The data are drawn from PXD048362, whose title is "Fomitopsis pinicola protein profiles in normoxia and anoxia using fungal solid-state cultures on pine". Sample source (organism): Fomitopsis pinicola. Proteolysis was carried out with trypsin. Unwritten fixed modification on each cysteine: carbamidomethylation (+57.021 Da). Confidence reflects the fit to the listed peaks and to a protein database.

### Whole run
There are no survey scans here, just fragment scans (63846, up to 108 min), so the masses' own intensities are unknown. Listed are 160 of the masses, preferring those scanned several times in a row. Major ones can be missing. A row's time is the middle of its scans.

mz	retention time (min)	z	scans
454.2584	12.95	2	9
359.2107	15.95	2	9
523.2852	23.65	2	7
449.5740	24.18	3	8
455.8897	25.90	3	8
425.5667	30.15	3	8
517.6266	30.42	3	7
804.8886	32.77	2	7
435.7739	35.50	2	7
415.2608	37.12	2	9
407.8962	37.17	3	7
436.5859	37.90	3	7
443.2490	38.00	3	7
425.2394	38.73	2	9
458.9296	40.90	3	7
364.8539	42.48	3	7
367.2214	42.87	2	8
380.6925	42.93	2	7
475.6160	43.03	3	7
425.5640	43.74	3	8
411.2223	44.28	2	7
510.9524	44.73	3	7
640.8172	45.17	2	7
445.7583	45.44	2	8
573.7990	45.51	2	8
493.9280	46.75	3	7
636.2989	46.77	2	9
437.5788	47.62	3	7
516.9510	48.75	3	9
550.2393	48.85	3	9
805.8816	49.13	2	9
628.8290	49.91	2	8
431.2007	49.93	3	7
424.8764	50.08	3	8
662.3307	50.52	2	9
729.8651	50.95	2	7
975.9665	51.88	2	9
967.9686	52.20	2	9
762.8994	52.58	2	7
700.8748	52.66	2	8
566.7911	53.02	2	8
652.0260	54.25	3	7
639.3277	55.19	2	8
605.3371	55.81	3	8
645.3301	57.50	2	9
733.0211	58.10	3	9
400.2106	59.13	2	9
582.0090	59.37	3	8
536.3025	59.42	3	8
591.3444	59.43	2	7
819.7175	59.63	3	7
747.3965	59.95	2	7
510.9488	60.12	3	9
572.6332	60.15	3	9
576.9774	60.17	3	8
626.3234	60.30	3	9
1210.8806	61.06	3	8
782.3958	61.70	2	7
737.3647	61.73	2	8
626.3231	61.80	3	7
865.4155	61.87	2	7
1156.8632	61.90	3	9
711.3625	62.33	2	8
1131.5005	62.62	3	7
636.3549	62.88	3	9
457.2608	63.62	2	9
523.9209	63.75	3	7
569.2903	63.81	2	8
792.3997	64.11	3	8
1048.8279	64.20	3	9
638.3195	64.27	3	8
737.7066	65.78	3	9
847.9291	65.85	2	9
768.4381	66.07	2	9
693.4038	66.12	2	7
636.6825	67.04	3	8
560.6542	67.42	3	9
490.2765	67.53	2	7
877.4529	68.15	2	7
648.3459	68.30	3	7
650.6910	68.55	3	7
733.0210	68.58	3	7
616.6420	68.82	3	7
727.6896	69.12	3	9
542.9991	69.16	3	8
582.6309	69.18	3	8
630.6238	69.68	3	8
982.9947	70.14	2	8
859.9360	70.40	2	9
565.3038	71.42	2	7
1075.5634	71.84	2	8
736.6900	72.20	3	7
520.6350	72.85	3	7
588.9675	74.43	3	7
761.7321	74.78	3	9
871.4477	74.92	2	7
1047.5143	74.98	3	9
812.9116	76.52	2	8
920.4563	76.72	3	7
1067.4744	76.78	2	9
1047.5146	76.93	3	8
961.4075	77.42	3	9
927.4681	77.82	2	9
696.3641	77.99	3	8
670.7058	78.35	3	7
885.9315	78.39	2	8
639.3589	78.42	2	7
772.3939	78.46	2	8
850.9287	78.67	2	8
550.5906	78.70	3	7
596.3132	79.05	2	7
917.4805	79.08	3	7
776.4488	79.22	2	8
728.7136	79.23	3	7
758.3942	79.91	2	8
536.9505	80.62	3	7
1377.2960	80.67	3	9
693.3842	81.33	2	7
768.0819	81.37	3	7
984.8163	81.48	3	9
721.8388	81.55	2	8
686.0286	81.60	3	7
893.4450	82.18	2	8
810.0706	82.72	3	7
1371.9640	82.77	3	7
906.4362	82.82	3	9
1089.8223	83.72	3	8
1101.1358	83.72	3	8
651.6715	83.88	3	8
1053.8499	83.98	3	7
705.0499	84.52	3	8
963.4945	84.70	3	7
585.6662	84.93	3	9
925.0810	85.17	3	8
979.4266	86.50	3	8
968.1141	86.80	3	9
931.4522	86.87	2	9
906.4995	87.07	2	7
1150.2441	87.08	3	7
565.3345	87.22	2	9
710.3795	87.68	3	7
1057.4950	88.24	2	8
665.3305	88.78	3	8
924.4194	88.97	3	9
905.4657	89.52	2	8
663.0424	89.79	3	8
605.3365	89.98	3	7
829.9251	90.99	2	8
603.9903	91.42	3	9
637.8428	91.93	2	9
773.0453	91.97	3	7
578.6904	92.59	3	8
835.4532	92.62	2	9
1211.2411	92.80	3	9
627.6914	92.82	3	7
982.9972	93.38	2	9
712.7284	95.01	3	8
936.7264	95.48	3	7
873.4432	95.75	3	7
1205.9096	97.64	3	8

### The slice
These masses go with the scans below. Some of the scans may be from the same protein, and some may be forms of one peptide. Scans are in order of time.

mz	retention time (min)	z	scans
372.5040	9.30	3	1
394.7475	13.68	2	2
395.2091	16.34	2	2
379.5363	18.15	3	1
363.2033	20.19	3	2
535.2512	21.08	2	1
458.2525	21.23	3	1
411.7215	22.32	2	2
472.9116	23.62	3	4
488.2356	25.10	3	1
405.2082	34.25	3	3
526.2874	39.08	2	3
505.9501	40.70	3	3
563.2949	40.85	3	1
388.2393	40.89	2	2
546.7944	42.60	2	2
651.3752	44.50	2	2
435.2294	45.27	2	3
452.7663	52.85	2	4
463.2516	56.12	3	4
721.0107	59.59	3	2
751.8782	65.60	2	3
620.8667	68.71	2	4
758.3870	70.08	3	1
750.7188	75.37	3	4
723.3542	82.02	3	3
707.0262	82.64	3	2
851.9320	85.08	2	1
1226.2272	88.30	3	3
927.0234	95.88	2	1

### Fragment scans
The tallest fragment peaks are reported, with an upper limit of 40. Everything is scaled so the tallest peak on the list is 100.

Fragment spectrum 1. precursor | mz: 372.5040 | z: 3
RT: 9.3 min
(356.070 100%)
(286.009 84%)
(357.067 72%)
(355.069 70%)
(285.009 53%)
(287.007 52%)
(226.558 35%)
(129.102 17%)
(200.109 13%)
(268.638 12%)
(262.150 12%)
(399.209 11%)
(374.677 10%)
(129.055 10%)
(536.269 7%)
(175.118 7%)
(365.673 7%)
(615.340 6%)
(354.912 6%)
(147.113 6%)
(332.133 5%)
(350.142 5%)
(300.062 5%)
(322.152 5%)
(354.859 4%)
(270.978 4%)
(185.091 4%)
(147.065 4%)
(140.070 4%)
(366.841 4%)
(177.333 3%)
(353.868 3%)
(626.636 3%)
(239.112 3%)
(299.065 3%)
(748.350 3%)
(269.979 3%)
Assigned peaks: 175.118 -> y1 +R | 262.150 -> y2 +S | 399.209 -> y3 +H | 200.109 -> y3++ | 536.269 -> y4 +H | 268.638 -> y4++ | 748.350 -> y6 +PD | 374.677 -> y6++ | 365.673 -> y6-H2O++ | 350.142 -> b3-H2O
Proposed sequence: ETHPDHHSR (high, 90%)
Source protein: NAD-binding protein (FOMPIDRAFT_60856, S8E473, Fomitopsis schrenkii)

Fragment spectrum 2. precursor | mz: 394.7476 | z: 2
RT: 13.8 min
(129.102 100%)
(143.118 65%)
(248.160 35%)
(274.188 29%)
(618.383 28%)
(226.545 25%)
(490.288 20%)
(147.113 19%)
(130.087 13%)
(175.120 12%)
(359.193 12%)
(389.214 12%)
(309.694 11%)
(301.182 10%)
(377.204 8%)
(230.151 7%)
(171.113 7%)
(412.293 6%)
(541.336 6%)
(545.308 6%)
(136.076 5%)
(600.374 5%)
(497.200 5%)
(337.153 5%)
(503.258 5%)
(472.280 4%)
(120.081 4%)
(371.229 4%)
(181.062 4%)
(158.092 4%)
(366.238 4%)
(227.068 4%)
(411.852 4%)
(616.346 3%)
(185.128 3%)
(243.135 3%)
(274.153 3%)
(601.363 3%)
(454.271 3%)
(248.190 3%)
Assigned peaks: 147.113 -> y1 +K | 248.160 -> y2 +T | 377.204 -> y3 +E | 490.288 -> y4 +I | 618.383 -> y5 +K | 309.694 -> y5++ | 366.238 -> y6++ +L | 171.113 -> b2 +GL | 412.293 -> b4 +KI | 541.336 -> b5 +E | 129.102 -> y1-H2O | 130.087 -> y1-NH3 | 230.151 -> y2-H2O | 359.193 -> y3-H2O | 472.280 -> y4-H2O | 600.374 -> y5-H2O | 601.363 -> y5-NH3 | 301.182 -> y5-NH3++ | 143.118 -> a2 | 243.135 -> internal IE | 371.229 -> internal KIE
Proposed sequence: GLKIETK (very high, 99%)
Source protein: NADP-dependent oxidoreductase domain-containing protein (FOMPIDRAFT_1124669, S8FCD8, Fomitopsis schrenkii)

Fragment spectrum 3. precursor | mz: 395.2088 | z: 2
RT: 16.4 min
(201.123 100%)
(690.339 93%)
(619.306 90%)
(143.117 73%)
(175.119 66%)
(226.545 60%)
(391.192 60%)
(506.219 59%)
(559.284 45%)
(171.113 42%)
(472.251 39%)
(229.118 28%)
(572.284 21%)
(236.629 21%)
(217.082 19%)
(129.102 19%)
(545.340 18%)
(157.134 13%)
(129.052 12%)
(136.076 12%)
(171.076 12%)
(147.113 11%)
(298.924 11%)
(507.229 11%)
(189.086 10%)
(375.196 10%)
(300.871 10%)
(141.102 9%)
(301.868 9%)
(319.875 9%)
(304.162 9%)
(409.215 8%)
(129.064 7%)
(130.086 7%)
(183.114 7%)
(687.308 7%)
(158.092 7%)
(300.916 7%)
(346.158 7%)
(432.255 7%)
Assigned peaks: 175.119 -> y1 +R | 304.162 -> y2 +E | 391.192 -> y3 +S | 506.219 -> y4 +D | 619.306 -> y5 +L | 690.339 -> y6 +A | 171.113 -> b2 +VA | 158.092 -> y1-NH3 | 143.117 -> a2 | 189.086 -> internal SE-CO | 201.123 -> internal LD-CO | 217.082 -> internal SE | 229.118 -> internal LD
Proposed sequence: VALDSER (very high, 99%)
Source protein: Coenzyme Q-binding protein COQ10 START domain-containing protein (FOMPIDRAFT_1129080, S8F608, Fomitopsis schrenkii)

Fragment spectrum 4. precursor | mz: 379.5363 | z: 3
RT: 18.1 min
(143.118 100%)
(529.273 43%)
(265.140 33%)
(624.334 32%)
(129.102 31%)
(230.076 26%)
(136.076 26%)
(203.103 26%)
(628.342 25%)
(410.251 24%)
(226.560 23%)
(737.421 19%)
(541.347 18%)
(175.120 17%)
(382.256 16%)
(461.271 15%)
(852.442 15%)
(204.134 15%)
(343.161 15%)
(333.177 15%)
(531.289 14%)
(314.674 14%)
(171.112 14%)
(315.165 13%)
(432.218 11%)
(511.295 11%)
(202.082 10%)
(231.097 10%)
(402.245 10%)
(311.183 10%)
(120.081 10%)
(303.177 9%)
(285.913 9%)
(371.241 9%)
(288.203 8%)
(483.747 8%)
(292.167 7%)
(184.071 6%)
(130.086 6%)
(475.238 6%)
Assigned peaks: 204.134 -> y2 +GK | 333.177 -> y3 +E | 461.271 -> y4 +K | 624.334 -> y5 +Y | 737.421 -> y6 +L | 852.442 -> y7 +D | 483.747 -> y8++ +N | 171.112 -> b2 +AV | 129.102 -> y1-H2O | 130.086 -> y1-NH3 | 315.165 -> y3-H2O | 475.238 -> y8-NH3++ | 143.118 -> a2 | 343.161 -> internal NDL | 136.076 -> immonium Y
Proposed sequence: AVNDLYKEGK (very high, 99%)
Source protein: NADP-dependent oxidoreductase domain-containing protein (FOMPIDRAFT_1124669, S8FCD8, Fomitopsis schrenkii)

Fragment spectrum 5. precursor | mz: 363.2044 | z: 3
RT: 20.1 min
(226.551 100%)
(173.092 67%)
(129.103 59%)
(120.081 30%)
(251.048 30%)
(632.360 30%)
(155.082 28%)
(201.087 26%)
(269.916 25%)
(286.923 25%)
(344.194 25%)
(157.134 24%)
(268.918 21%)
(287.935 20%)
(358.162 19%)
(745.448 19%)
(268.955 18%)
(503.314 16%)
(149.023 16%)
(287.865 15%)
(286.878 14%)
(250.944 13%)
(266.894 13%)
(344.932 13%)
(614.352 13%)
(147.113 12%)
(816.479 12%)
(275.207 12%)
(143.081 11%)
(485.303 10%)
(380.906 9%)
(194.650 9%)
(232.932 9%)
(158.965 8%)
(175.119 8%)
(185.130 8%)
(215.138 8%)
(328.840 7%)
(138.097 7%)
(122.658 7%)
Assigned peaks: 147.113 -> y1 +K | 275.207 -> y2 +K | 194.650 -> y3++ +L | 503.314 -> y4 +D | 632.360 -> y5 +E | 745.448 -> y6 +I | 816.479 -> y7 +A | 201.087 -> b2 +AE | 129.103 -> y1-H2O | 485.303 -> y4-H2O | 614.352 -> y5-H2O | 173.092 -> a2 | 358.162 -> internal IED
Proposed sequence: AEAAIEDLKK (very high, 99%)
Source protein: NAD-binding protein (FOMPIDRAFT_60856, S8E473, Fomitopsis schrenkii)

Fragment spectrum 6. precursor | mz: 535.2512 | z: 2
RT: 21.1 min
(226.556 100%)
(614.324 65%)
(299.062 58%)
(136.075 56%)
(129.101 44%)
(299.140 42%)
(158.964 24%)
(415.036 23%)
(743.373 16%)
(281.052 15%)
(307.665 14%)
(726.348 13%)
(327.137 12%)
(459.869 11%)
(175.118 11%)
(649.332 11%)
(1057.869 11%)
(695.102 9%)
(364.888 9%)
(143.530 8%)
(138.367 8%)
Assigned peaks: 175.118 -> y1 +R | 614.324 -> y6 | 307.665 -> y6++ | 743.373 -> y7 +E | 327.137 -> b2 +YY | 726.348 -> y7-NH3 | 299.140 -> a2 | 136.075 -> immonium Y
Proposed sequence: YYEPGSPTR (high, 90%)
Source protein: MTHFR SAM-binding regulatory domain-containing protein (FOMPIDRAFT_1023440, S8E8Z4, Fomitopsis schrenkii)

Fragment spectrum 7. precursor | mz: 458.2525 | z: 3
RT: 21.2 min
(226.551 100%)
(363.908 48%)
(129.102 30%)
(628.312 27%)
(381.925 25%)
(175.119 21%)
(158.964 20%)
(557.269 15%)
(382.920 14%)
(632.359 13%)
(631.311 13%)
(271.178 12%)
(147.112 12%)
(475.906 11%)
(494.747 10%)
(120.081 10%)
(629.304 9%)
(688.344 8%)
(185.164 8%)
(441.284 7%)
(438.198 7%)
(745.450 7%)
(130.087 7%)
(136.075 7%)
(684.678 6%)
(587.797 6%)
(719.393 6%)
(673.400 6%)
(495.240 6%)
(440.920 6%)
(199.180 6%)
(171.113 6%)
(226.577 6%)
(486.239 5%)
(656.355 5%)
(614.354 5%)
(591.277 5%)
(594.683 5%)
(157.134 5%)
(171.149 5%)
Against scan 5, the neutral mass is about 285.14 Da heavier. The peaks in common include scan 5's y1, y5 and y6. Moved by the same mass: that scan's b2 to 486.239 (b4 here).
Assigned peaks: 147.112 -> y1 +K | 632.359 -> y5 | 745.450 -> y6 +I | 486.239 -> b4 | 557.269 -> b5 +A | 628.312 -> b6 +A | 129.102 -> y1-H2O | 130.087 -> y1-NH3 | 614.354 -> y5-H2O
Proposed sequence: ERAEAAIEDLKK (high, 90%)
Source protein: NAD-binding protein (FOMPIDRAFT_60856, S8E473, Fomitopsis schrenkii)

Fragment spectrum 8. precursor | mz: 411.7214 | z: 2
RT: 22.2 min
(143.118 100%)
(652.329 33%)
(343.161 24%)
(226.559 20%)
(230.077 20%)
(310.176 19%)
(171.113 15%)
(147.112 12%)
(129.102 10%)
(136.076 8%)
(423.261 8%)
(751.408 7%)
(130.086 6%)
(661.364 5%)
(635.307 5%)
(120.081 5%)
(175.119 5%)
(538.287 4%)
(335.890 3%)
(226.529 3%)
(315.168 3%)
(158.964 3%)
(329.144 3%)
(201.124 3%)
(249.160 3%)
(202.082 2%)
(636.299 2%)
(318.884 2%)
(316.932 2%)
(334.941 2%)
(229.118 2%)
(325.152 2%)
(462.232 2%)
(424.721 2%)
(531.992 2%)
Compared with scan 4, the neutral mass is about 314.16 Da lighter. Recurring here: that scan's b2. Shifted by that mass: that scan's y4 to 147.112 (y1 here), y5 to 310.176 (y2 here), y6 to 423.261 (y3 here), y7 to 538.287 (y4 here).
Assigned peaks: 147.112 -> y1 +K | 310.176 -> y2 +Y | 423.261 -> y3 +L | 538.287 -> y4 +D | 652.329 -> y5 +N | 171.113 -> b2 +AV | 129.102 -> y1-H2O | 130.086 -> y1-NH3 | 635.307 -> y5-NH3 | 143.118 -> a2 | 201.124 -> internal DL-CO | 202.082 -> internal ND-CO | 229.118 -> internal DL | 230.077 -> internal ND | 329.144 -> internal VND | 343.161 -> internal NDL | 136.076 -> immonium Y
Proposed sequence: AVNDLYK (very high, 99%)
Source protein: NADP-dependent oxidoreductase domain-containing protein (FOMPIDRAFT_1124669, S8FCD8, Fomitopsis schrenkii)

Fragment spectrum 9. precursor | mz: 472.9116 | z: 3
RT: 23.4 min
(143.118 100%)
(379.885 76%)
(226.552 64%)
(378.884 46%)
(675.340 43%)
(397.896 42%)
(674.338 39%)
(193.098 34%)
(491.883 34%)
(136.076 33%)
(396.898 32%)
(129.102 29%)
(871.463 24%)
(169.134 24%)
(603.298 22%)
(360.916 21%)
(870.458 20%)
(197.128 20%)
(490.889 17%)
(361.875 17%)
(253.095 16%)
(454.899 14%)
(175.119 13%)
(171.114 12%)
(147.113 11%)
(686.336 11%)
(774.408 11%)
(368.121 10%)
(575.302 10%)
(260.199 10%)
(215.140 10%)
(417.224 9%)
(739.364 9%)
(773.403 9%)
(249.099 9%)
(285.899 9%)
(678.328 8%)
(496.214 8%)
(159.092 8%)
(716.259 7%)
Assigned peaks: no ion series assigned
Proposed sequence: unidentified

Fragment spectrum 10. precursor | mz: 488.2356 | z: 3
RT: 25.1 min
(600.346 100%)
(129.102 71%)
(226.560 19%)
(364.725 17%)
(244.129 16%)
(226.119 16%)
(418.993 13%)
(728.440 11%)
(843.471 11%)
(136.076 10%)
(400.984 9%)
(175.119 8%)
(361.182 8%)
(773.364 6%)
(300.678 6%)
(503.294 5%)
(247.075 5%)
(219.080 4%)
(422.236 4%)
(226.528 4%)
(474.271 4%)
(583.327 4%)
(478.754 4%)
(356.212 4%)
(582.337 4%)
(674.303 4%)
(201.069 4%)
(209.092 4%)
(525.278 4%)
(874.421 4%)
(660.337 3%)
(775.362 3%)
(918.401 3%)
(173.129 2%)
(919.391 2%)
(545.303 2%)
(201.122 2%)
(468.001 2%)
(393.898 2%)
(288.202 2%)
Assigned peaks: 175.119 -> y1 +R | 361.182 -> y3 +GE | 474.271 -> y4 +L | 545.303 -> y5 +A | 660.337 -> y6 +D | 775.362 -> y7 +D | 525.278 -> b5 | 918.401 -> b8 +YDD | 136.076 -> immonium Y
Proposed sequence: ARPEAYDDALGER (high, 90%)
Source protein: NAD-binding protein (FOMPIDRAFT_60856, S8E473, Fomitopsis schrenkii)

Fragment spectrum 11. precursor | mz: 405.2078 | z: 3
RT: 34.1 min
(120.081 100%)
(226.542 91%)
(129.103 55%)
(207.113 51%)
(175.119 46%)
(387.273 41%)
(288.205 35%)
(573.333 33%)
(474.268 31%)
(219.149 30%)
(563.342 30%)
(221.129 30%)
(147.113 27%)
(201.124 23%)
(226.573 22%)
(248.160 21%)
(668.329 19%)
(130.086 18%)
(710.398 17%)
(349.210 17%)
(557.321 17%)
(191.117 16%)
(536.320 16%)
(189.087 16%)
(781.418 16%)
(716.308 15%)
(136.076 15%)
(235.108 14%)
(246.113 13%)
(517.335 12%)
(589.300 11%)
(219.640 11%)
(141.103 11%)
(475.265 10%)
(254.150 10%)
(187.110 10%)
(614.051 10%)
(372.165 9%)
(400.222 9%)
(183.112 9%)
Assigned peaks: no ion series assigned
Proposed sequence: not identified

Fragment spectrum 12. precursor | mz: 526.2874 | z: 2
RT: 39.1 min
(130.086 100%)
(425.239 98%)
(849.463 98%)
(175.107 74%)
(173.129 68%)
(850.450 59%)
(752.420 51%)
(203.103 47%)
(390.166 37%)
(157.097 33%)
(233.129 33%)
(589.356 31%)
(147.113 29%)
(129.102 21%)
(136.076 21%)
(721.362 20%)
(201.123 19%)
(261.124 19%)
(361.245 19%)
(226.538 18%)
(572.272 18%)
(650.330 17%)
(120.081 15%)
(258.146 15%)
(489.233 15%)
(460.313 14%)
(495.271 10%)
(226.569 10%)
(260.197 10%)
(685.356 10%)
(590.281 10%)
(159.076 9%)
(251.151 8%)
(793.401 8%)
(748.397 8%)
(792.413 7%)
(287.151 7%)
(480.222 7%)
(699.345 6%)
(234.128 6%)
Assigned peaks: 147.113 -> y1 +K | 260.197 -> y2 +L | 361.245 -> y3 +T | 460.313 -> y4 +V | 589.356 -> y5 +E | 752.420 -> y6 +Y | 425.239 -> y7++ +P | 203.103 -> b2 +TT | 129.102 -> y1-H2O | 130.086 -> y1-NH3 | 175.107 -> a2 | 233.129 -> internal PY-CO | 261.124 -> internal PY | 390.166 -> internal PYE | 489.233 -> internal PYEV | 590.281 -> internal PYEVT | 136.076 -> immonium Y
Proposed sequence: TTPYEVTLK (very high, 99%)
Source protein: NADP-dependent oxidoreductase domain-containing protein (FOMPIDRAFT_1124669, S8FCD8, Fomitopsis schrenkii)
Probably mixed in: SLGAAGLMSSR (2+), giving 201.123 -> b2 | 258.146 -> b3 | 480.222 -> y4 | 650.330 -> y6 | 721.362 -> y7

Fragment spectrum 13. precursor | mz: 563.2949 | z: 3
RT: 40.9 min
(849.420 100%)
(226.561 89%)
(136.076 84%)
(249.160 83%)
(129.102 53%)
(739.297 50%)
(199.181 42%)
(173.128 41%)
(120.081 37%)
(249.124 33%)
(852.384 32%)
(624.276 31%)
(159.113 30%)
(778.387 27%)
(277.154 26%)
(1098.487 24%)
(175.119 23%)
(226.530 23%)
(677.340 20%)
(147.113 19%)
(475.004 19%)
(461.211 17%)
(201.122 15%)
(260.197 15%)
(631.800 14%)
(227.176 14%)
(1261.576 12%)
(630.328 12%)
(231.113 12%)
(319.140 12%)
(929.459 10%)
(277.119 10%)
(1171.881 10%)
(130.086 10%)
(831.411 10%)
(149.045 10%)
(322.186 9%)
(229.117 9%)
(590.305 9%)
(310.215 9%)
Assigned peaks: 147.113 -> y1 +K | 260.197 -> y2 +I | 929.459 -> y8 | 1261.576 -> y12 | 227.176 -> b2 +II | 129.102 -> y1-H2O | 130.086 -> y1-NH3 | 310.215 -> b3-H2O | 199.181 -> a2
Proposed sequence: IITVSSSASHLCGDIK (high, 90%)
Source protein: NAD-binding protein (FOMPIDRAFT_60856, S8E473, Fomitopsis schrenkii)
Probably mixed in: YLATSASAWR (2+), giving 175.119 -> y1 | 277.154 -> b2 | 590.305 -> y5 | 677.340 -> y6 | 778.387 -> y7 | 849.420 -> y8

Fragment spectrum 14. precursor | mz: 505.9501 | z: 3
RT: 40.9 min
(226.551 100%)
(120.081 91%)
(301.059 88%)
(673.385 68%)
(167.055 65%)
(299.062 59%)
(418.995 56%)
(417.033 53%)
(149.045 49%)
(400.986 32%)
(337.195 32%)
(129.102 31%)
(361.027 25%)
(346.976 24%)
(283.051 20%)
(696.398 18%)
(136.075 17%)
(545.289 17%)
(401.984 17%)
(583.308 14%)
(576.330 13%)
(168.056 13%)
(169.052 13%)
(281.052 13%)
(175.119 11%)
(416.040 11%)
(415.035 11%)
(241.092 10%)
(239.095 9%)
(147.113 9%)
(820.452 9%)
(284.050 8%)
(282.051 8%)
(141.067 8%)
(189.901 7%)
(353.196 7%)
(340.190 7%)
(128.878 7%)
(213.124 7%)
Assigned peaks: 147.113 -> y1 +K | 576.330 -> y4 +CLR | 673.385 -> y5 +P | 337.195 -> y5++ | 820.452 -> y6 +F | 583.308 -> b5 | 696.398 -> b6 +L | 129.102 -> y1-H2O | 340.190 -> b3-NH3 | 120.081 -> immonium F
Proposed sequence: KVEPELFPCLRK (high, 90%)
Source protein: NADP-dependent oxidoreductase domain-containing protein (FOMPIDRAFT_1124669, S8FCD8, Fomitopsis schrenkii)

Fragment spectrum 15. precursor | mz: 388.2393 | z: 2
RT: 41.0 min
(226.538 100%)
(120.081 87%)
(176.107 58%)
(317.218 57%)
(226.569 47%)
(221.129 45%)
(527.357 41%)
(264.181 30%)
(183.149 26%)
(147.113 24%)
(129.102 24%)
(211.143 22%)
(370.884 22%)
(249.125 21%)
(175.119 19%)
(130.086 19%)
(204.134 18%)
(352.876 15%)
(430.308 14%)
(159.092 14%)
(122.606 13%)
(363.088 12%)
Assigned peaks: 147.113 -> y1 +K | 204.134 -> y2 +G | 317.218 -> y3 +L | 430.308 -> y4 +I | 527.357 -> y5 +P | 264.181 -> y5++ | 249.125 -> b2 +FT | 129.102 -> y1-H2O | 130.086 -> y1-NH3 | 221.129 -> a2 | 183.149 -> internal PI-CO | 211.143 -> internal PI | 120.081 -> immonium F
Proposed sequence: FTPILGK (very high, 99%)
Source protein: FAD dependent oxidoreductase domain-containing protein (FOMPIDRAFT_1030038, S8E7N8, Fomitopsis schrenkii)

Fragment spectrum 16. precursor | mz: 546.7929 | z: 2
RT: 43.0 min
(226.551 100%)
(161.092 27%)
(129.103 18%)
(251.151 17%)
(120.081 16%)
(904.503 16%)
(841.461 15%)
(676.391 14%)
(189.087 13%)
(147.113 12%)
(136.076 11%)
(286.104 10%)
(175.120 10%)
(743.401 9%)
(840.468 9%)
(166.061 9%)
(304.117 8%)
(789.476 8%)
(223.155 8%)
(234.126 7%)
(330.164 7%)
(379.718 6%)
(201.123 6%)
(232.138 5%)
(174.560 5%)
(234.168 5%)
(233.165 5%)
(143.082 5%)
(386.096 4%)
Assigned peaks: 147.113 -> y1 +K | 676.391 -> y6 | 789.476 -> y7 +L | 904.503 -> y8 +D | 189.087 -> b2 +TS | 304.117 -> b3 +D | 129.103 -> y1-H2O | 286.104 -> b3-H2O | 161.092 -> a2
Proposed sequence: TSDLTSELVK (high, 90%)
Source protein: MTHFR SAM-binding regulatory domain-containing protein (FOMPIDRAFT_1023440, S8E8Z4, Fomitopsis schrenkii)

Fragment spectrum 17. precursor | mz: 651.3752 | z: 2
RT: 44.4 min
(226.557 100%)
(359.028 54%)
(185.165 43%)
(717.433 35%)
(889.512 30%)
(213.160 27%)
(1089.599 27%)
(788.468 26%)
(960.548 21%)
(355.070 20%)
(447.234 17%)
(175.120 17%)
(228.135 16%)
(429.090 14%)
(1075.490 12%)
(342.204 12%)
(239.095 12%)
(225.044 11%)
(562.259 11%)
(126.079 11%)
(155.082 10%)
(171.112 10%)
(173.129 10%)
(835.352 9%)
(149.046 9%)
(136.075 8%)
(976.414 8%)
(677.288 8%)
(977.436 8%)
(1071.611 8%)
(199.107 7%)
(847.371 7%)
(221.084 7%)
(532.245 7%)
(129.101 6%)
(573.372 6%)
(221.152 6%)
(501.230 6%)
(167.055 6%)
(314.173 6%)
Assigned peaks: 175.120 -> y1 +R | 573.372 -> y5 | 717.433 -> y7 +GS | 788.468 -> y8 +A | 889.512 -> y9 +T | 960.548 -> y10 +A | 1089.599 -> y11 +E | 213.160 -> b2 +VL | 342.204 -> b3 +E | 185.165 -> a2 | 314.173 -> internal LEA
Proposed sequence: VLEATAGSVVTVR (very high, 99%)
Source protein: FAD dependent oxidoreductase domain-containing protein (FOMPIDRAFT_1030038, S8E7N8, Fomitopsis schrenkii)

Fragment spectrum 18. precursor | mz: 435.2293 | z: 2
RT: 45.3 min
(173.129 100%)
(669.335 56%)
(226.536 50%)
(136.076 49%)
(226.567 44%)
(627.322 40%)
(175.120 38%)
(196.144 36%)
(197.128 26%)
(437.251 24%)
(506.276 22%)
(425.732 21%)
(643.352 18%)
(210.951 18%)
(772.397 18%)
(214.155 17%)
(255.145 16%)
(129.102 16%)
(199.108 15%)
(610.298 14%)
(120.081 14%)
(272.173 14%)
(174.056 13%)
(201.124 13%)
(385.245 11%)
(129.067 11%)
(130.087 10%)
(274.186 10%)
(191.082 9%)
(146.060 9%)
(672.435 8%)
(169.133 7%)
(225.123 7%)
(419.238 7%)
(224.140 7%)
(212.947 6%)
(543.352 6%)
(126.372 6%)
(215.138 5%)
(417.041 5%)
Assigned peaks: 175.120 -> y1 +R | 272.173 -> y2 +P | 419.238 -> y3 +F | 506.276 -> y4 +S | 669.335 -> y5 +Y | 201.124 -> b2 +SI | 255.145 -> y2-NH3 | 173.129 -> a2 | 120.081 -> immonium F | 136.076 -> immonium Y
Proposed sequence: SIYSFPR (high, 85%); else other (very low, 15%)
Source protein: FAD dependent oxidoreductase domain-containing protein (FOMPIDRAFT_1030038, S8E7N8, Fomitopsis schrenkii)

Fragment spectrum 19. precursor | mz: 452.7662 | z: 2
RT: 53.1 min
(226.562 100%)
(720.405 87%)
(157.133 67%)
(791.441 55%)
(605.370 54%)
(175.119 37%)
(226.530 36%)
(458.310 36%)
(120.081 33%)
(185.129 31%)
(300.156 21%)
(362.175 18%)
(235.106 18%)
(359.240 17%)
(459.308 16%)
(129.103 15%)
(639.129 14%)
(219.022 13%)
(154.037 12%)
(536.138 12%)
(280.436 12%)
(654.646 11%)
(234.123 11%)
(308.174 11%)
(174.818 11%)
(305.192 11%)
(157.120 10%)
Assigned peaks: 175.119 -> y1 +R | 359.240 -> y3 +IA | 458.310 -> y4 +V | 605.370 -> y5 +F | 720.405 -> y6 +D | 791.441 -> y7 +A | 185.129 -> b2 +LA | 300.156 -> b3 +D | 157.133 -> a2 | 120.081 -> immonium F
Proposed sequence: LADFVIAR (very high, 99%)
Source protein: NAD-binding protein (FOMPIDRAFT_60856, S8E473, Fomitopsis schrenkii)

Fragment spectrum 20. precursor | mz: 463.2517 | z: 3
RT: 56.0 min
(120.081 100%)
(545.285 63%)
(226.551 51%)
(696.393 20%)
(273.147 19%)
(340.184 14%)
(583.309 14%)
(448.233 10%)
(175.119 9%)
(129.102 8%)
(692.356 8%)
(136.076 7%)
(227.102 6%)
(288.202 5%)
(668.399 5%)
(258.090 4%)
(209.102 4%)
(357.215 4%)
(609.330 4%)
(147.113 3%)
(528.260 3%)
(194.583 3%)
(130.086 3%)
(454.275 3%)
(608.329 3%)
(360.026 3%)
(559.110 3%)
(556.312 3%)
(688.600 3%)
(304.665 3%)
Against scan 14, the neutral mass is about 128.10 Da lighter. Recurring here: that scan's b5 and b6. Moved by the same mass, divided by the ion's charge: scan 14's y4 to 448.233 (y3 here), y5 to 545.285 (y4 here), y5++ to 273.147 (y4++ here), y6 to 692.356 (y5 here).
Assigned peaks: 175.119 -> y1 +R | 288.202 -> y2 +L | 448.233 -> y3 +C | 545.285 -> y4 +P | 273.147 -> y4++ | 692.356 -> y5 +F | 357.215 -> b3 +KVE | 583.309 -> b5 +PE | 696.393 -> b6 +L | 528.260 -> y4-NH3 | 340.184 -> b3-NH3 | 668.399 -> a6 | 227.102 -> internal EP | 258.090 -> internal PC | 120.081 -> immonium F
Proposed sequence: KVEPELFPCLR (very high, 99%)
Source protein: NADP-dependent oxidoreductase domain-containing protein (FOMPIDRAFT_1124669, S8FCD8, Fomitopsis schrenkii)

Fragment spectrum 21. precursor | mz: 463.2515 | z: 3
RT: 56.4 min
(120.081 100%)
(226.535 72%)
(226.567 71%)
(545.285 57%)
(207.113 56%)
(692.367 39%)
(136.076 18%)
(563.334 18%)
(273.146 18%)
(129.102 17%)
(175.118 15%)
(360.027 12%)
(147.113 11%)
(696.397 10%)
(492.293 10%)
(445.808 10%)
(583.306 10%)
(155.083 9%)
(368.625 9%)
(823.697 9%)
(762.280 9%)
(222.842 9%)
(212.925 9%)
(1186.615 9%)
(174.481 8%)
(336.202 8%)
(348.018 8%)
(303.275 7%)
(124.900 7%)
Same precursor as scan 20 and at about the same time. Shared peaks include scan 20's b5, b6, y1, y4 and y4++.
Assigned peaks: 175.118 -> y1 +R | 545.285 -> y4 +PCL | 273.146 -> y4++ | 583.306 -> b5 | 696.397 -> b6 +L | 120.081 -> immonium F
Proposed sequence: KVEPELFPCLR (high, 90%)
Source protein: NADP-dependent oxidoreductase domain-containing protein (FOMPIDRAFT_1124669, S8FCD8, Fomitopsis schrenkii)

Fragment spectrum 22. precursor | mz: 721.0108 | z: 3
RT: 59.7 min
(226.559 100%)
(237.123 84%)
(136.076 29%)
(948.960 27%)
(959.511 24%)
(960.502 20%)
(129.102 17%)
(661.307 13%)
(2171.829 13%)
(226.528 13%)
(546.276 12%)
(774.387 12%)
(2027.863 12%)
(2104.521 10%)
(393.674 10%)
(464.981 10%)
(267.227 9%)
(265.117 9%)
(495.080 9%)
Assigned peaks: 546.276 -> y4 | 661.307 -> y5 +D | 774.387 -> y6 +I | 959.511 -> y8 +GK | 948.960 -> y17++ | 265.117 -> b2 +TY | 237.123 -> a2 | 136.076 -> immonium Y
Proposed sequence: TYTGGTSEEYLGKIDWQGR (high, 90%)
Source protein: NADP-dependent oxidoreductase domain-containing protein (FOMPIDRAFT_1124669, S8FCD8, Fomitopsis schrenkii)

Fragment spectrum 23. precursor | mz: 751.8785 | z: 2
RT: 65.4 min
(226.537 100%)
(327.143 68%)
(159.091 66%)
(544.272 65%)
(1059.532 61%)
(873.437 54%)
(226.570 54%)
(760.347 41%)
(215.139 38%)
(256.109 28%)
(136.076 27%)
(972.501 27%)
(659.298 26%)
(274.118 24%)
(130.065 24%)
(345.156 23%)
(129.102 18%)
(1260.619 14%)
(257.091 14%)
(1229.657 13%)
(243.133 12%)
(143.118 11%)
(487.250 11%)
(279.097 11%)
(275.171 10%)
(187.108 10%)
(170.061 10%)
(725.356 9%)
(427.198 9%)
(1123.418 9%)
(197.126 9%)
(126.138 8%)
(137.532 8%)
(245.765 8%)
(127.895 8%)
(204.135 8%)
Assigned peaks: 204.135 -> y2 +GK | 275.171 -> y3 +A | 487.250 -> y5 +PD | 544.272 -> y6 +G | 659.298 -> y7 +D | 760.347 -> y8 +T | 873.437 -> y9 +I | 972.501 -> y10 +V | 1059.532 -> y11 +S | 274.118 -> b2 +WS | 345.156 -> b3 +A | 129.102 -> y1-H2O | 187.108 -> y2-NH3 | 256.109 -> b2-H2O | 327.143 -> b3-H2O | 215.139 -> internal IT | 159.091 -> immonium W
Proposed sequence: WSAVSVITDGPDAGK (very high, 99%)
Source protein: Coenzyme Q-binding protein COQ10 START domain-containing protein (FOMPIDRAFT_1129080, S8F608, Fomitopsis schrenkii)

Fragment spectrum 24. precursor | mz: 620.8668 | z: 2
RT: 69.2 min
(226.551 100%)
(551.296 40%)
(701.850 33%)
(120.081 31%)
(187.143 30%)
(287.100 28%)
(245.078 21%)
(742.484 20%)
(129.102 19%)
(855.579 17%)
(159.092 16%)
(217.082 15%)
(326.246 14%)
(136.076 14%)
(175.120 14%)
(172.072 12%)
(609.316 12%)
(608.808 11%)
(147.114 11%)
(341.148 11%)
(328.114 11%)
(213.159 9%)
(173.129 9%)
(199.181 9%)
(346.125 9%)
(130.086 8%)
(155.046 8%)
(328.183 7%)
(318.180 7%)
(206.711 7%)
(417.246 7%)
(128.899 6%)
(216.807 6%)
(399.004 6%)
Assigned peaks: 147.114 -> y1 +K | 318.180 -> y3 +GN | 417.246 -> y4 +V | 742.484 -> y7 +IVL | 855.579 -> y8 +I | 172.072 -> b2 +GN | 287.100 -> b3 +D | 129.102 -> y1-H2O | 130.086 -> y1-NH3 | 155.046 -> b2-NH3 | 326.246 -> internal VII
Proposed sequence: GNDVIIVLVGNK (very high, 99%)
Source protein: Ras-domain-containing protein (DAEQUDRAFT_707060, A0A165RWY8, Daedalea quercina)

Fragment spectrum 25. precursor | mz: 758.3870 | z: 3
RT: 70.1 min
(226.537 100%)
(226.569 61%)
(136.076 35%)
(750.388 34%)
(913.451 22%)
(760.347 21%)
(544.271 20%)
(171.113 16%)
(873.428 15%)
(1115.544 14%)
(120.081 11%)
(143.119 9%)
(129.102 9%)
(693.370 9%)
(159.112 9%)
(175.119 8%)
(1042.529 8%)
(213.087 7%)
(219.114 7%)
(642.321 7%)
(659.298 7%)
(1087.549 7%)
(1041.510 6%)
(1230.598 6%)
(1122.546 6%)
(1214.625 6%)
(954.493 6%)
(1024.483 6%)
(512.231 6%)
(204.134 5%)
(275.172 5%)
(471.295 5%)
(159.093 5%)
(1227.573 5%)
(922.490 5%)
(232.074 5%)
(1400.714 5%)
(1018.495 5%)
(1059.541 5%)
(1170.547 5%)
Compared with scan 23, the neutral mass is about 770.40 Da heavier. Shared peaks include scan 23's y2, y3, y6, y7, y8, y9 and y11. Shifted by that mass: scan 23's b3 to 1115.544 (b10 here).
Assigned peaks: 204.134 -> y2 +GK | 275.172 -> y3 +A | 544.271 -> y6 +GPD | 659.298 -> y7 +D | 760.347 -> y8 +T | 873.428 -> y9 +I | 1059.541 -> y11 +SV | 1087.549 -> y21++ | 171.113 -> b2 +VA | 1115.544 -> b10 | 1214.625 -> b11 +V | 1400.714 -> b13 +SV | 129.102 -> y1-H2O | 954.493 -> y10-H2O | 1041.510 -> y11-H2O | 642.321 -> b12-H2O++ | 143.119 -> a2 | 159.093 -> immonium W
Proposed sequence: VALDSERWSAVSVITDGPDAGK (high, 90%)
Source protein: Coenzyme Q-binding protein COQ10 START domain-containing protein (FOMPIDRAFT_1129080, S8F608, Fomitopsis schrenkii)
Probably mixed in: FAAGDLGSPDLGEQYGYQQVR (3+), giving 175.119 -> y1 | 219.114 -> b2 | 693.370 -> y5 | 750.388 -> y6 | 913.451 -> y7 | 1170.547 -> y9 | 1227.573 -> y10

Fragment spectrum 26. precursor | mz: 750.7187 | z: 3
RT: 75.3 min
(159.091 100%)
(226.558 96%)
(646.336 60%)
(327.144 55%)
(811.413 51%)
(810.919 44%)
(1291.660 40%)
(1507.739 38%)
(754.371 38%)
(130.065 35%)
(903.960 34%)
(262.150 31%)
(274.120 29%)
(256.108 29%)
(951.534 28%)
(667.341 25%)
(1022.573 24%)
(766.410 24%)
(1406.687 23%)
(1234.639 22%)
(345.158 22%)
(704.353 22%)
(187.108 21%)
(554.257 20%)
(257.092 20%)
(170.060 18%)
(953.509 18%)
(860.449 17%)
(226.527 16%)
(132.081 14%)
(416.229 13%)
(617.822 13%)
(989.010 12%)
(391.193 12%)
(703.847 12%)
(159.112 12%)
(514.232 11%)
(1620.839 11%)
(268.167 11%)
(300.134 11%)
Against scan 23, the neutral mass is about 747.39 Da heavier. The peaks in common include scan 23's b2 and b3. Shifted by that mass: scan 23's y2 to 951.534 (y8 here), y3 to 1022.573 (y9 here), y5 to 1234.639 (y11 here), y6 to 1291.660 (y12 here), y7 to 1406.687 (y13 here).
Assigned peaks: 262.150 -> y2 +SR | 391.193 -> y3 +E | 554.257 -> y4 +Y | 667.341 -> y5 +L | 766.410 -> y6 +V | 951.534 -> y8 +GK | 1022.573 -> y9 +A | 1234.639 -> y11 +PD | 617.822 -> y11++ | 1291.660 -> y12 +G | 646.336 -> y12++ | 1406.687 -> y13 +D | 703.847 -> y13++ | 1507.739 -> y14 +T | 754.371 -> y14++ | 1620.839 -> y15 +I | 810.919 -> y15++ | 860.449 -> y16++ +V | 903.960 -> y17++ +S | 953.509 -> y18++ +V | 989.010 -> y19++ +A | 274.120 -> b2 +WS | 345.158 -> b3 +A | 256.108 -> b2-H2O | 327.144 -> b3-H2O | 159.112 -> internal VS-CO | 187.108 -> internal VS | 159.091 -> immonium W
Proposed sequence: WSAVSVITDGPDAGKVLYESR (very high, 99%)
Source protein: Coenzyme Q-binding protein COQ10 START domain-containing protein (FOMPIDRAFT_1129080, S8F608, Fomitopsis schrenkii)

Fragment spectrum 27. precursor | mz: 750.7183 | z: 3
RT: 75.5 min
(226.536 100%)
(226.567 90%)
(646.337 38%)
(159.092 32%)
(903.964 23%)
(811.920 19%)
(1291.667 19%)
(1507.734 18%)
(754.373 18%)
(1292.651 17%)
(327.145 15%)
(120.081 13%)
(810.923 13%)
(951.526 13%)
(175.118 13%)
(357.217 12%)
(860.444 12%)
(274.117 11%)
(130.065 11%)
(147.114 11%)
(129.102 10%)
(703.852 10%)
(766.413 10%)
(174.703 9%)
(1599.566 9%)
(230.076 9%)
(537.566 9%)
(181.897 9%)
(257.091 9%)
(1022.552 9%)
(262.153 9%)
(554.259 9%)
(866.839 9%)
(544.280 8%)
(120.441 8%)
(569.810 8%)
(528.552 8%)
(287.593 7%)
Same precursor as scan 26 and at about the same time. Recurring here: that scan's y12, y12++, y13++, y14, y14++, y15++, y16++ and y17++.
Assigned peaks: 175.118 -> y1 +R | 262.153 -> y2 +S | 554.259 -> y4 +YE | 766.413 -> y6 +VL | 951.526 -> y8 +GK | 1022.552 -> y9 +A | 1291.667 -> y12 +GPD | 646.337 -> y12++ | 703.852 -> y13++ +D | 1507.734 -> y14 +T | 754.373 -> y14++ | 810.923 -> y15++ +I | 860.444 -> y16++ +V | 903.964 -> y17++ +S | 274.117 -> b2 +WS | 327.145 -> b3-H2O | 159.092 -> immonium W
Proposed sequence: WSAVSVITDGPDAGKVLYESR (very high, 99%)
Source protein: Coenzyme Q-binding protein COQ10 START domain-containing protein (FOMPIDRAFT_1129080, S8F608, Fomitopsis schrenkii)

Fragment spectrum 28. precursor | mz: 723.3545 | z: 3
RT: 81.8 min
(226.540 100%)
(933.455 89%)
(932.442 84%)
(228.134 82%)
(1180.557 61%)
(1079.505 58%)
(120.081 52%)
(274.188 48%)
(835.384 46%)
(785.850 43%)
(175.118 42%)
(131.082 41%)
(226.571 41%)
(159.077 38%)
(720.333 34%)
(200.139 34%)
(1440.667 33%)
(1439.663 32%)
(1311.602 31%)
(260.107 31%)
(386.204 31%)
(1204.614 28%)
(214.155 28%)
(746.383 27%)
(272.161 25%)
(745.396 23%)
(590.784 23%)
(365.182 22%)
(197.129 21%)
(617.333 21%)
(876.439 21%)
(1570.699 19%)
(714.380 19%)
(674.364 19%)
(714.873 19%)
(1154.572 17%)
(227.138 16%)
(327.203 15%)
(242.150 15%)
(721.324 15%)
Assigned peaks: 175.118 -> y1 +R | 617.333 -> y6 | 746.383 -> y7 +E | 932.442 -> y9 +GE | 1079.505 -> y10 +F | 1180.557 -> y11 +T | 590.784 -> y11++ | 1311.602 -> y12 +M | 1439.663 -> y14 +GA | 720.333 -> y14++ | 1570.699 -> y15 +M | 785.850 -> y15++ | 835.384 -> y16++ +V | 159.077 -> b2 +SA | 272.161 -> b3 +L | 386.204 -> b4 +N | 933.455 -> b18++ | 365.182 -> y7-NH3++ | 131.082 -> a2 | 200.139 -> internal LN-CO | 228.134 -> internal LN | 260.107 -> internal MGA | 327.203 -> internal NIV | 120.081 -> immonium F | 1440.667 -> y14 13C
Proposed sequence: SALNIVMGAMTFGEEGKEGAR (very high, 99%)
Source protein: NADP-dependent oxidoreductase domain-containing protein (FOMPIDRAFT_1124669, S8FCD8, Fomitopsis schrenkii)
Probably mixed in: QLGTLGMAWVDVR (2+), giving 242.150 -> b2 | 274.188 -> y2 | 674.364 -> y5 | 745.396 -> y6 | 876.439 -> y7 | 1204.614 -> y11

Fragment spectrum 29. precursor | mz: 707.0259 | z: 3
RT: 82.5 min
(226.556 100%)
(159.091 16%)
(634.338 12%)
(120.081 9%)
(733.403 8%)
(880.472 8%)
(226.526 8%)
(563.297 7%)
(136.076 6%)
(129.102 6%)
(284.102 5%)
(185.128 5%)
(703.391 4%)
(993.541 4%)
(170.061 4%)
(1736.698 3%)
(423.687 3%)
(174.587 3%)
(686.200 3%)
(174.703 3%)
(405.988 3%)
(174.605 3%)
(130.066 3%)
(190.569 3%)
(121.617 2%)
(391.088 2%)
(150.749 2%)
Assigned peaks: 563.297 -> y5 | 634.338 -> y6 +A | 733.403 -> y7 +V | 880.472 -> y8 +F | 284.102 -> b2-NH3 | 120.081 -> immonium F | 159.091 -> immonium W
Proposed sequence: WNDELGPGKELFVASGMLR (high, 90%)
Source protein: FAD dependent oxidoreductase domain-containing protein (FOMPIDRAFT_1030038, S8E7N8, Fomitopsis schrenkii)

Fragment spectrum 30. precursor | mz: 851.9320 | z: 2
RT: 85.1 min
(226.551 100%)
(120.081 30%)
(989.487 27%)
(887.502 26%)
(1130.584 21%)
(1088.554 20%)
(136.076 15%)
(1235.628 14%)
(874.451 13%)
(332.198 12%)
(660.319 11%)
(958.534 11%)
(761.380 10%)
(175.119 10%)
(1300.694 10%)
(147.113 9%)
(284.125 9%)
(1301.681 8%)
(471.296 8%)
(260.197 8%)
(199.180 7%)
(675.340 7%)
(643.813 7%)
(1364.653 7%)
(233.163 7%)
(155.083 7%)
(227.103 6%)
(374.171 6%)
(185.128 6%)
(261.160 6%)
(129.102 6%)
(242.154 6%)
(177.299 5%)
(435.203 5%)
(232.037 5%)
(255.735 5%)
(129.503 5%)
Assigned peaks: 175.119 -> y1 +R | 660.319 -> y6 | 761.380 -> y7 +T | 874.451 -> y8 +I | 989.487 -> y9 +D | 1088.554 -> y10 +V | 1235.628 -> y11 +F | 1364.653 -> y12 +E | 185.128 -> b2 +AL | 242.154 -> b3 +G | 284.125 -> internal GPE | 374.171 -> internal PEF | 120.081 -> immonium F
Proposed sequence: ALGPEFVDITWNAGGR (very high, 99%)
Source protein: MTHFR SAM-binding regulatory domain-containing protein (FOMPIDRAFT_1023440, S8E8Z4, Fomitopsis schrenkii)
Probably mixed in: FLAAGIGDALATNLEAR (2+), giving 261.160 -> b2 | 332.198 -> b3 | 887.502 -> y8 | 958.534 -> y9 | 1130.584 -> y11 | 1300.694 -> y13

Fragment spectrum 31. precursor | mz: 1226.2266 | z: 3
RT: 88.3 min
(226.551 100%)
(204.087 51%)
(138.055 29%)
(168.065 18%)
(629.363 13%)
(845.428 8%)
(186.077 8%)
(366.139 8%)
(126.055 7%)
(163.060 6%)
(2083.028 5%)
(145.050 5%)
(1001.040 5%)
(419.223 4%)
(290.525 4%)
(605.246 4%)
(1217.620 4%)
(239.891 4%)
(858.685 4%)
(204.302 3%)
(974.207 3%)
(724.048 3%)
Assigned peaks: no ion series assigned
Proposed sequence: none found

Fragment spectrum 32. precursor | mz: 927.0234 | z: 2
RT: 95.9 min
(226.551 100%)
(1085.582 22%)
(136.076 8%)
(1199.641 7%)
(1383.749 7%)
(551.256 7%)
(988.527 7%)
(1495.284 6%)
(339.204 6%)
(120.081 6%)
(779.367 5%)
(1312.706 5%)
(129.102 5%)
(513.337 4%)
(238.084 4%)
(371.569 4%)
Assigned peaks: 988.527 -> y9 | 1085.582 -> y10 +P | 1199.641 -> y11 +N | 1312.706 -> y12 +L | 1383.749 -> y13 +A | 339.204 -> b4-H2O | 129.102 -> a2
Proposed sequence: GVLSIALNPGNIDTDLLK (high, 90%)
Source protein: NAD-binding protein (FOMPIDRAFT_60856, S8E473, Fomitopsis schrenkii)

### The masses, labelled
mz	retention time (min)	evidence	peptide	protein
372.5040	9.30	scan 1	ETHPDHHSR	NAD-binding protein (S8E473)
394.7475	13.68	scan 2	GLKIETK	NADP-dependent oxidoreductase domain-containing protein (S8FCD8)
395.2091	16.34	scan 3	VALDSER	Coenzyme Q-binding protein COQ10 START domain-containing protein (S8F608)
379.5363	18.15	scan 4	AVNDLYKEGK	NADP-dependent oxidoreductase domain-containing protein (S8FCD8)
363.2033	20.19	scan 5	AEAAIEDLKK	NAD-binding protein (S8E473)
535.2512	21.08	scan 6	YYEPGSPTR	MTHFR SAM-binding regulatory domain-containing protein (S8E8Z4)
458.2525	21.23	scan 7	ERAEAAIEDLKK	NAD-binding protein (S8E473)
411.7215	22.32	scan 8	AVNDLYK	NADP-dependent oxidoreductase domain-containing protein (S8FCD8)
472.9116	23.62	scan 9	unknown	-
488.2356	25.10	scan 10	ARPEAYDDALGER	NAD-binding protein (S8E473)
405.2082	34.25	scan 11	unknown	-
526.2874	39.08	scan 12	TTPYEVTLK	NADP-dependent oxidoreductase domain-containing protein (S8FCD8)
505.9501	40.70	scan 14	KVEPELFPCLRK	NADP-dependent oxidoreductase domain-containing protein (S8FCD8)
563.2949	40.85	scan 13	IITVSSSASHLCGDIK	NAD-binding protein (S8E473)
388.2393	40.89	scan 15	FTPILGK	FAD dependent oxidoreductase domain-containing protein (S8E7N8)
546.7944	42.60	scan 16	TSDLTSELVK	MTHFR SAM-binding regulatory domain-containing protein (S8E8Z4)
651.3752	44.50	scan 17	VLEATAGSVVTVR	FAD dependent oxidoreductase domain-containing protein (S8E7N8)
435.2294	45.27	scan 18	SIYSFPR	FAD dependent oxidoreductase domain-containing protein (S8E7N8)
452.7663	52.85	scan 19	LADFVIAR	NAD-binding protein (S8E473)
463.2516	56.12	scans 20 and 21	KVEPELFPCLR	NADP-dependent oxidoreductase domain-containing protein (S8FCD8)
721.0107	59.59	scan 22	TYTGGTSEEYLGKIDWQGR	NADP-dependent oxidoreductase domain-containing protein (S8FCD8)
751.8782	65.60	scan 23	WSAVSVITDGPDAGK	Coenzyme Q-binding protein COQ10 START domain-containing protein (S8F608)
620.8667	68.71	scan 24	GNDVIIVLVGNK	Ras-domain-containing protein (A0A165RWY8)
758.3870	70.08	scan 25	VALDSERWSAVSVITDGPDAGK	Coenzyme Q-binding protein COQ10 START domain-containing protein (S8F608)
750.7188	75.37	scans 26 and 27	WSAVSVITDGPDAGKVLYESR	Coenzyme Q-binding protein COQ10 START domain-containing protein (S8F608)
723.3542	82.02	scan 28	SALNIVMGAMTFGEEGKEGAR	NADP-dependent oxidoreductase domain-containing protein (S8FCD8)
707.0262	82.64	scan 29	WNDELGPGKELFVASGMLR	FAD dependent oxidoreductase domain-containing protein (S8E7N8)
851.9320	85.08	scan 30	ALGPEFVDITWNAGGR	MTHFR SAM-binding regulatory domain-containing protein (S8E8Z4)
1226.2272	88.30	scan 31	unknown	-
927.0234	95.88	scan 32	GVLSIALNPGNIDTDLLK	NAD-binding protein (S8E473)

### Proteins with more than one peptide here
- Scans 1, 5, 7, 10, 13, 19 and 32: 7 peptides of NAD-binding protein (FOMPIDRAFT_60856, S8E473, Fomitopsis schrenkii). These scans cover residues 54-65, 147-171, 195-202, 212-229 and 280-292 of its 304 residues.
- Scans 2, 4, 8, 12, 14, 20, 21, 22 and 28: 8 peptides of NADP-dependent oxidoreductase domain-containing protein (FOMPIDRAFT_1124669, S8FCD8, Fomitopsis schrenkii). These scans cover residues 7-27, 54-79, 131-149 and 191-202 of its 340 residues.
- Scans 3, 23, 25, 26 and 27: 4 peptides of Coenzyme Q-binding protein COQ10 START domain-containing protein (FOMPIDRAFT_1129080, S8F608, Fomitopsis schrenkii). These scans cover residues 145-172 of its 211 residues.
- Scans 6, 16 and 30: 3 peptides of MTHFR SAM-binding regulatory domain-containing protein (FOMPIDRAFT_1023440, S8E8Z4, Fomitopsis schrenkii). These scans cover residues 43-68 and 544-552 of its 603 residues.
- Scans 15, 17, 18 and 29: 4 peptides of FAD dependent oxidoreductase domain-containing protein (FOMPIDRAFT_1030038, S8E7N8, Fomitopsis schrenkii). These scans cover residues 88-106, 256-268, 308-314 and 420-426 of its 488 residues.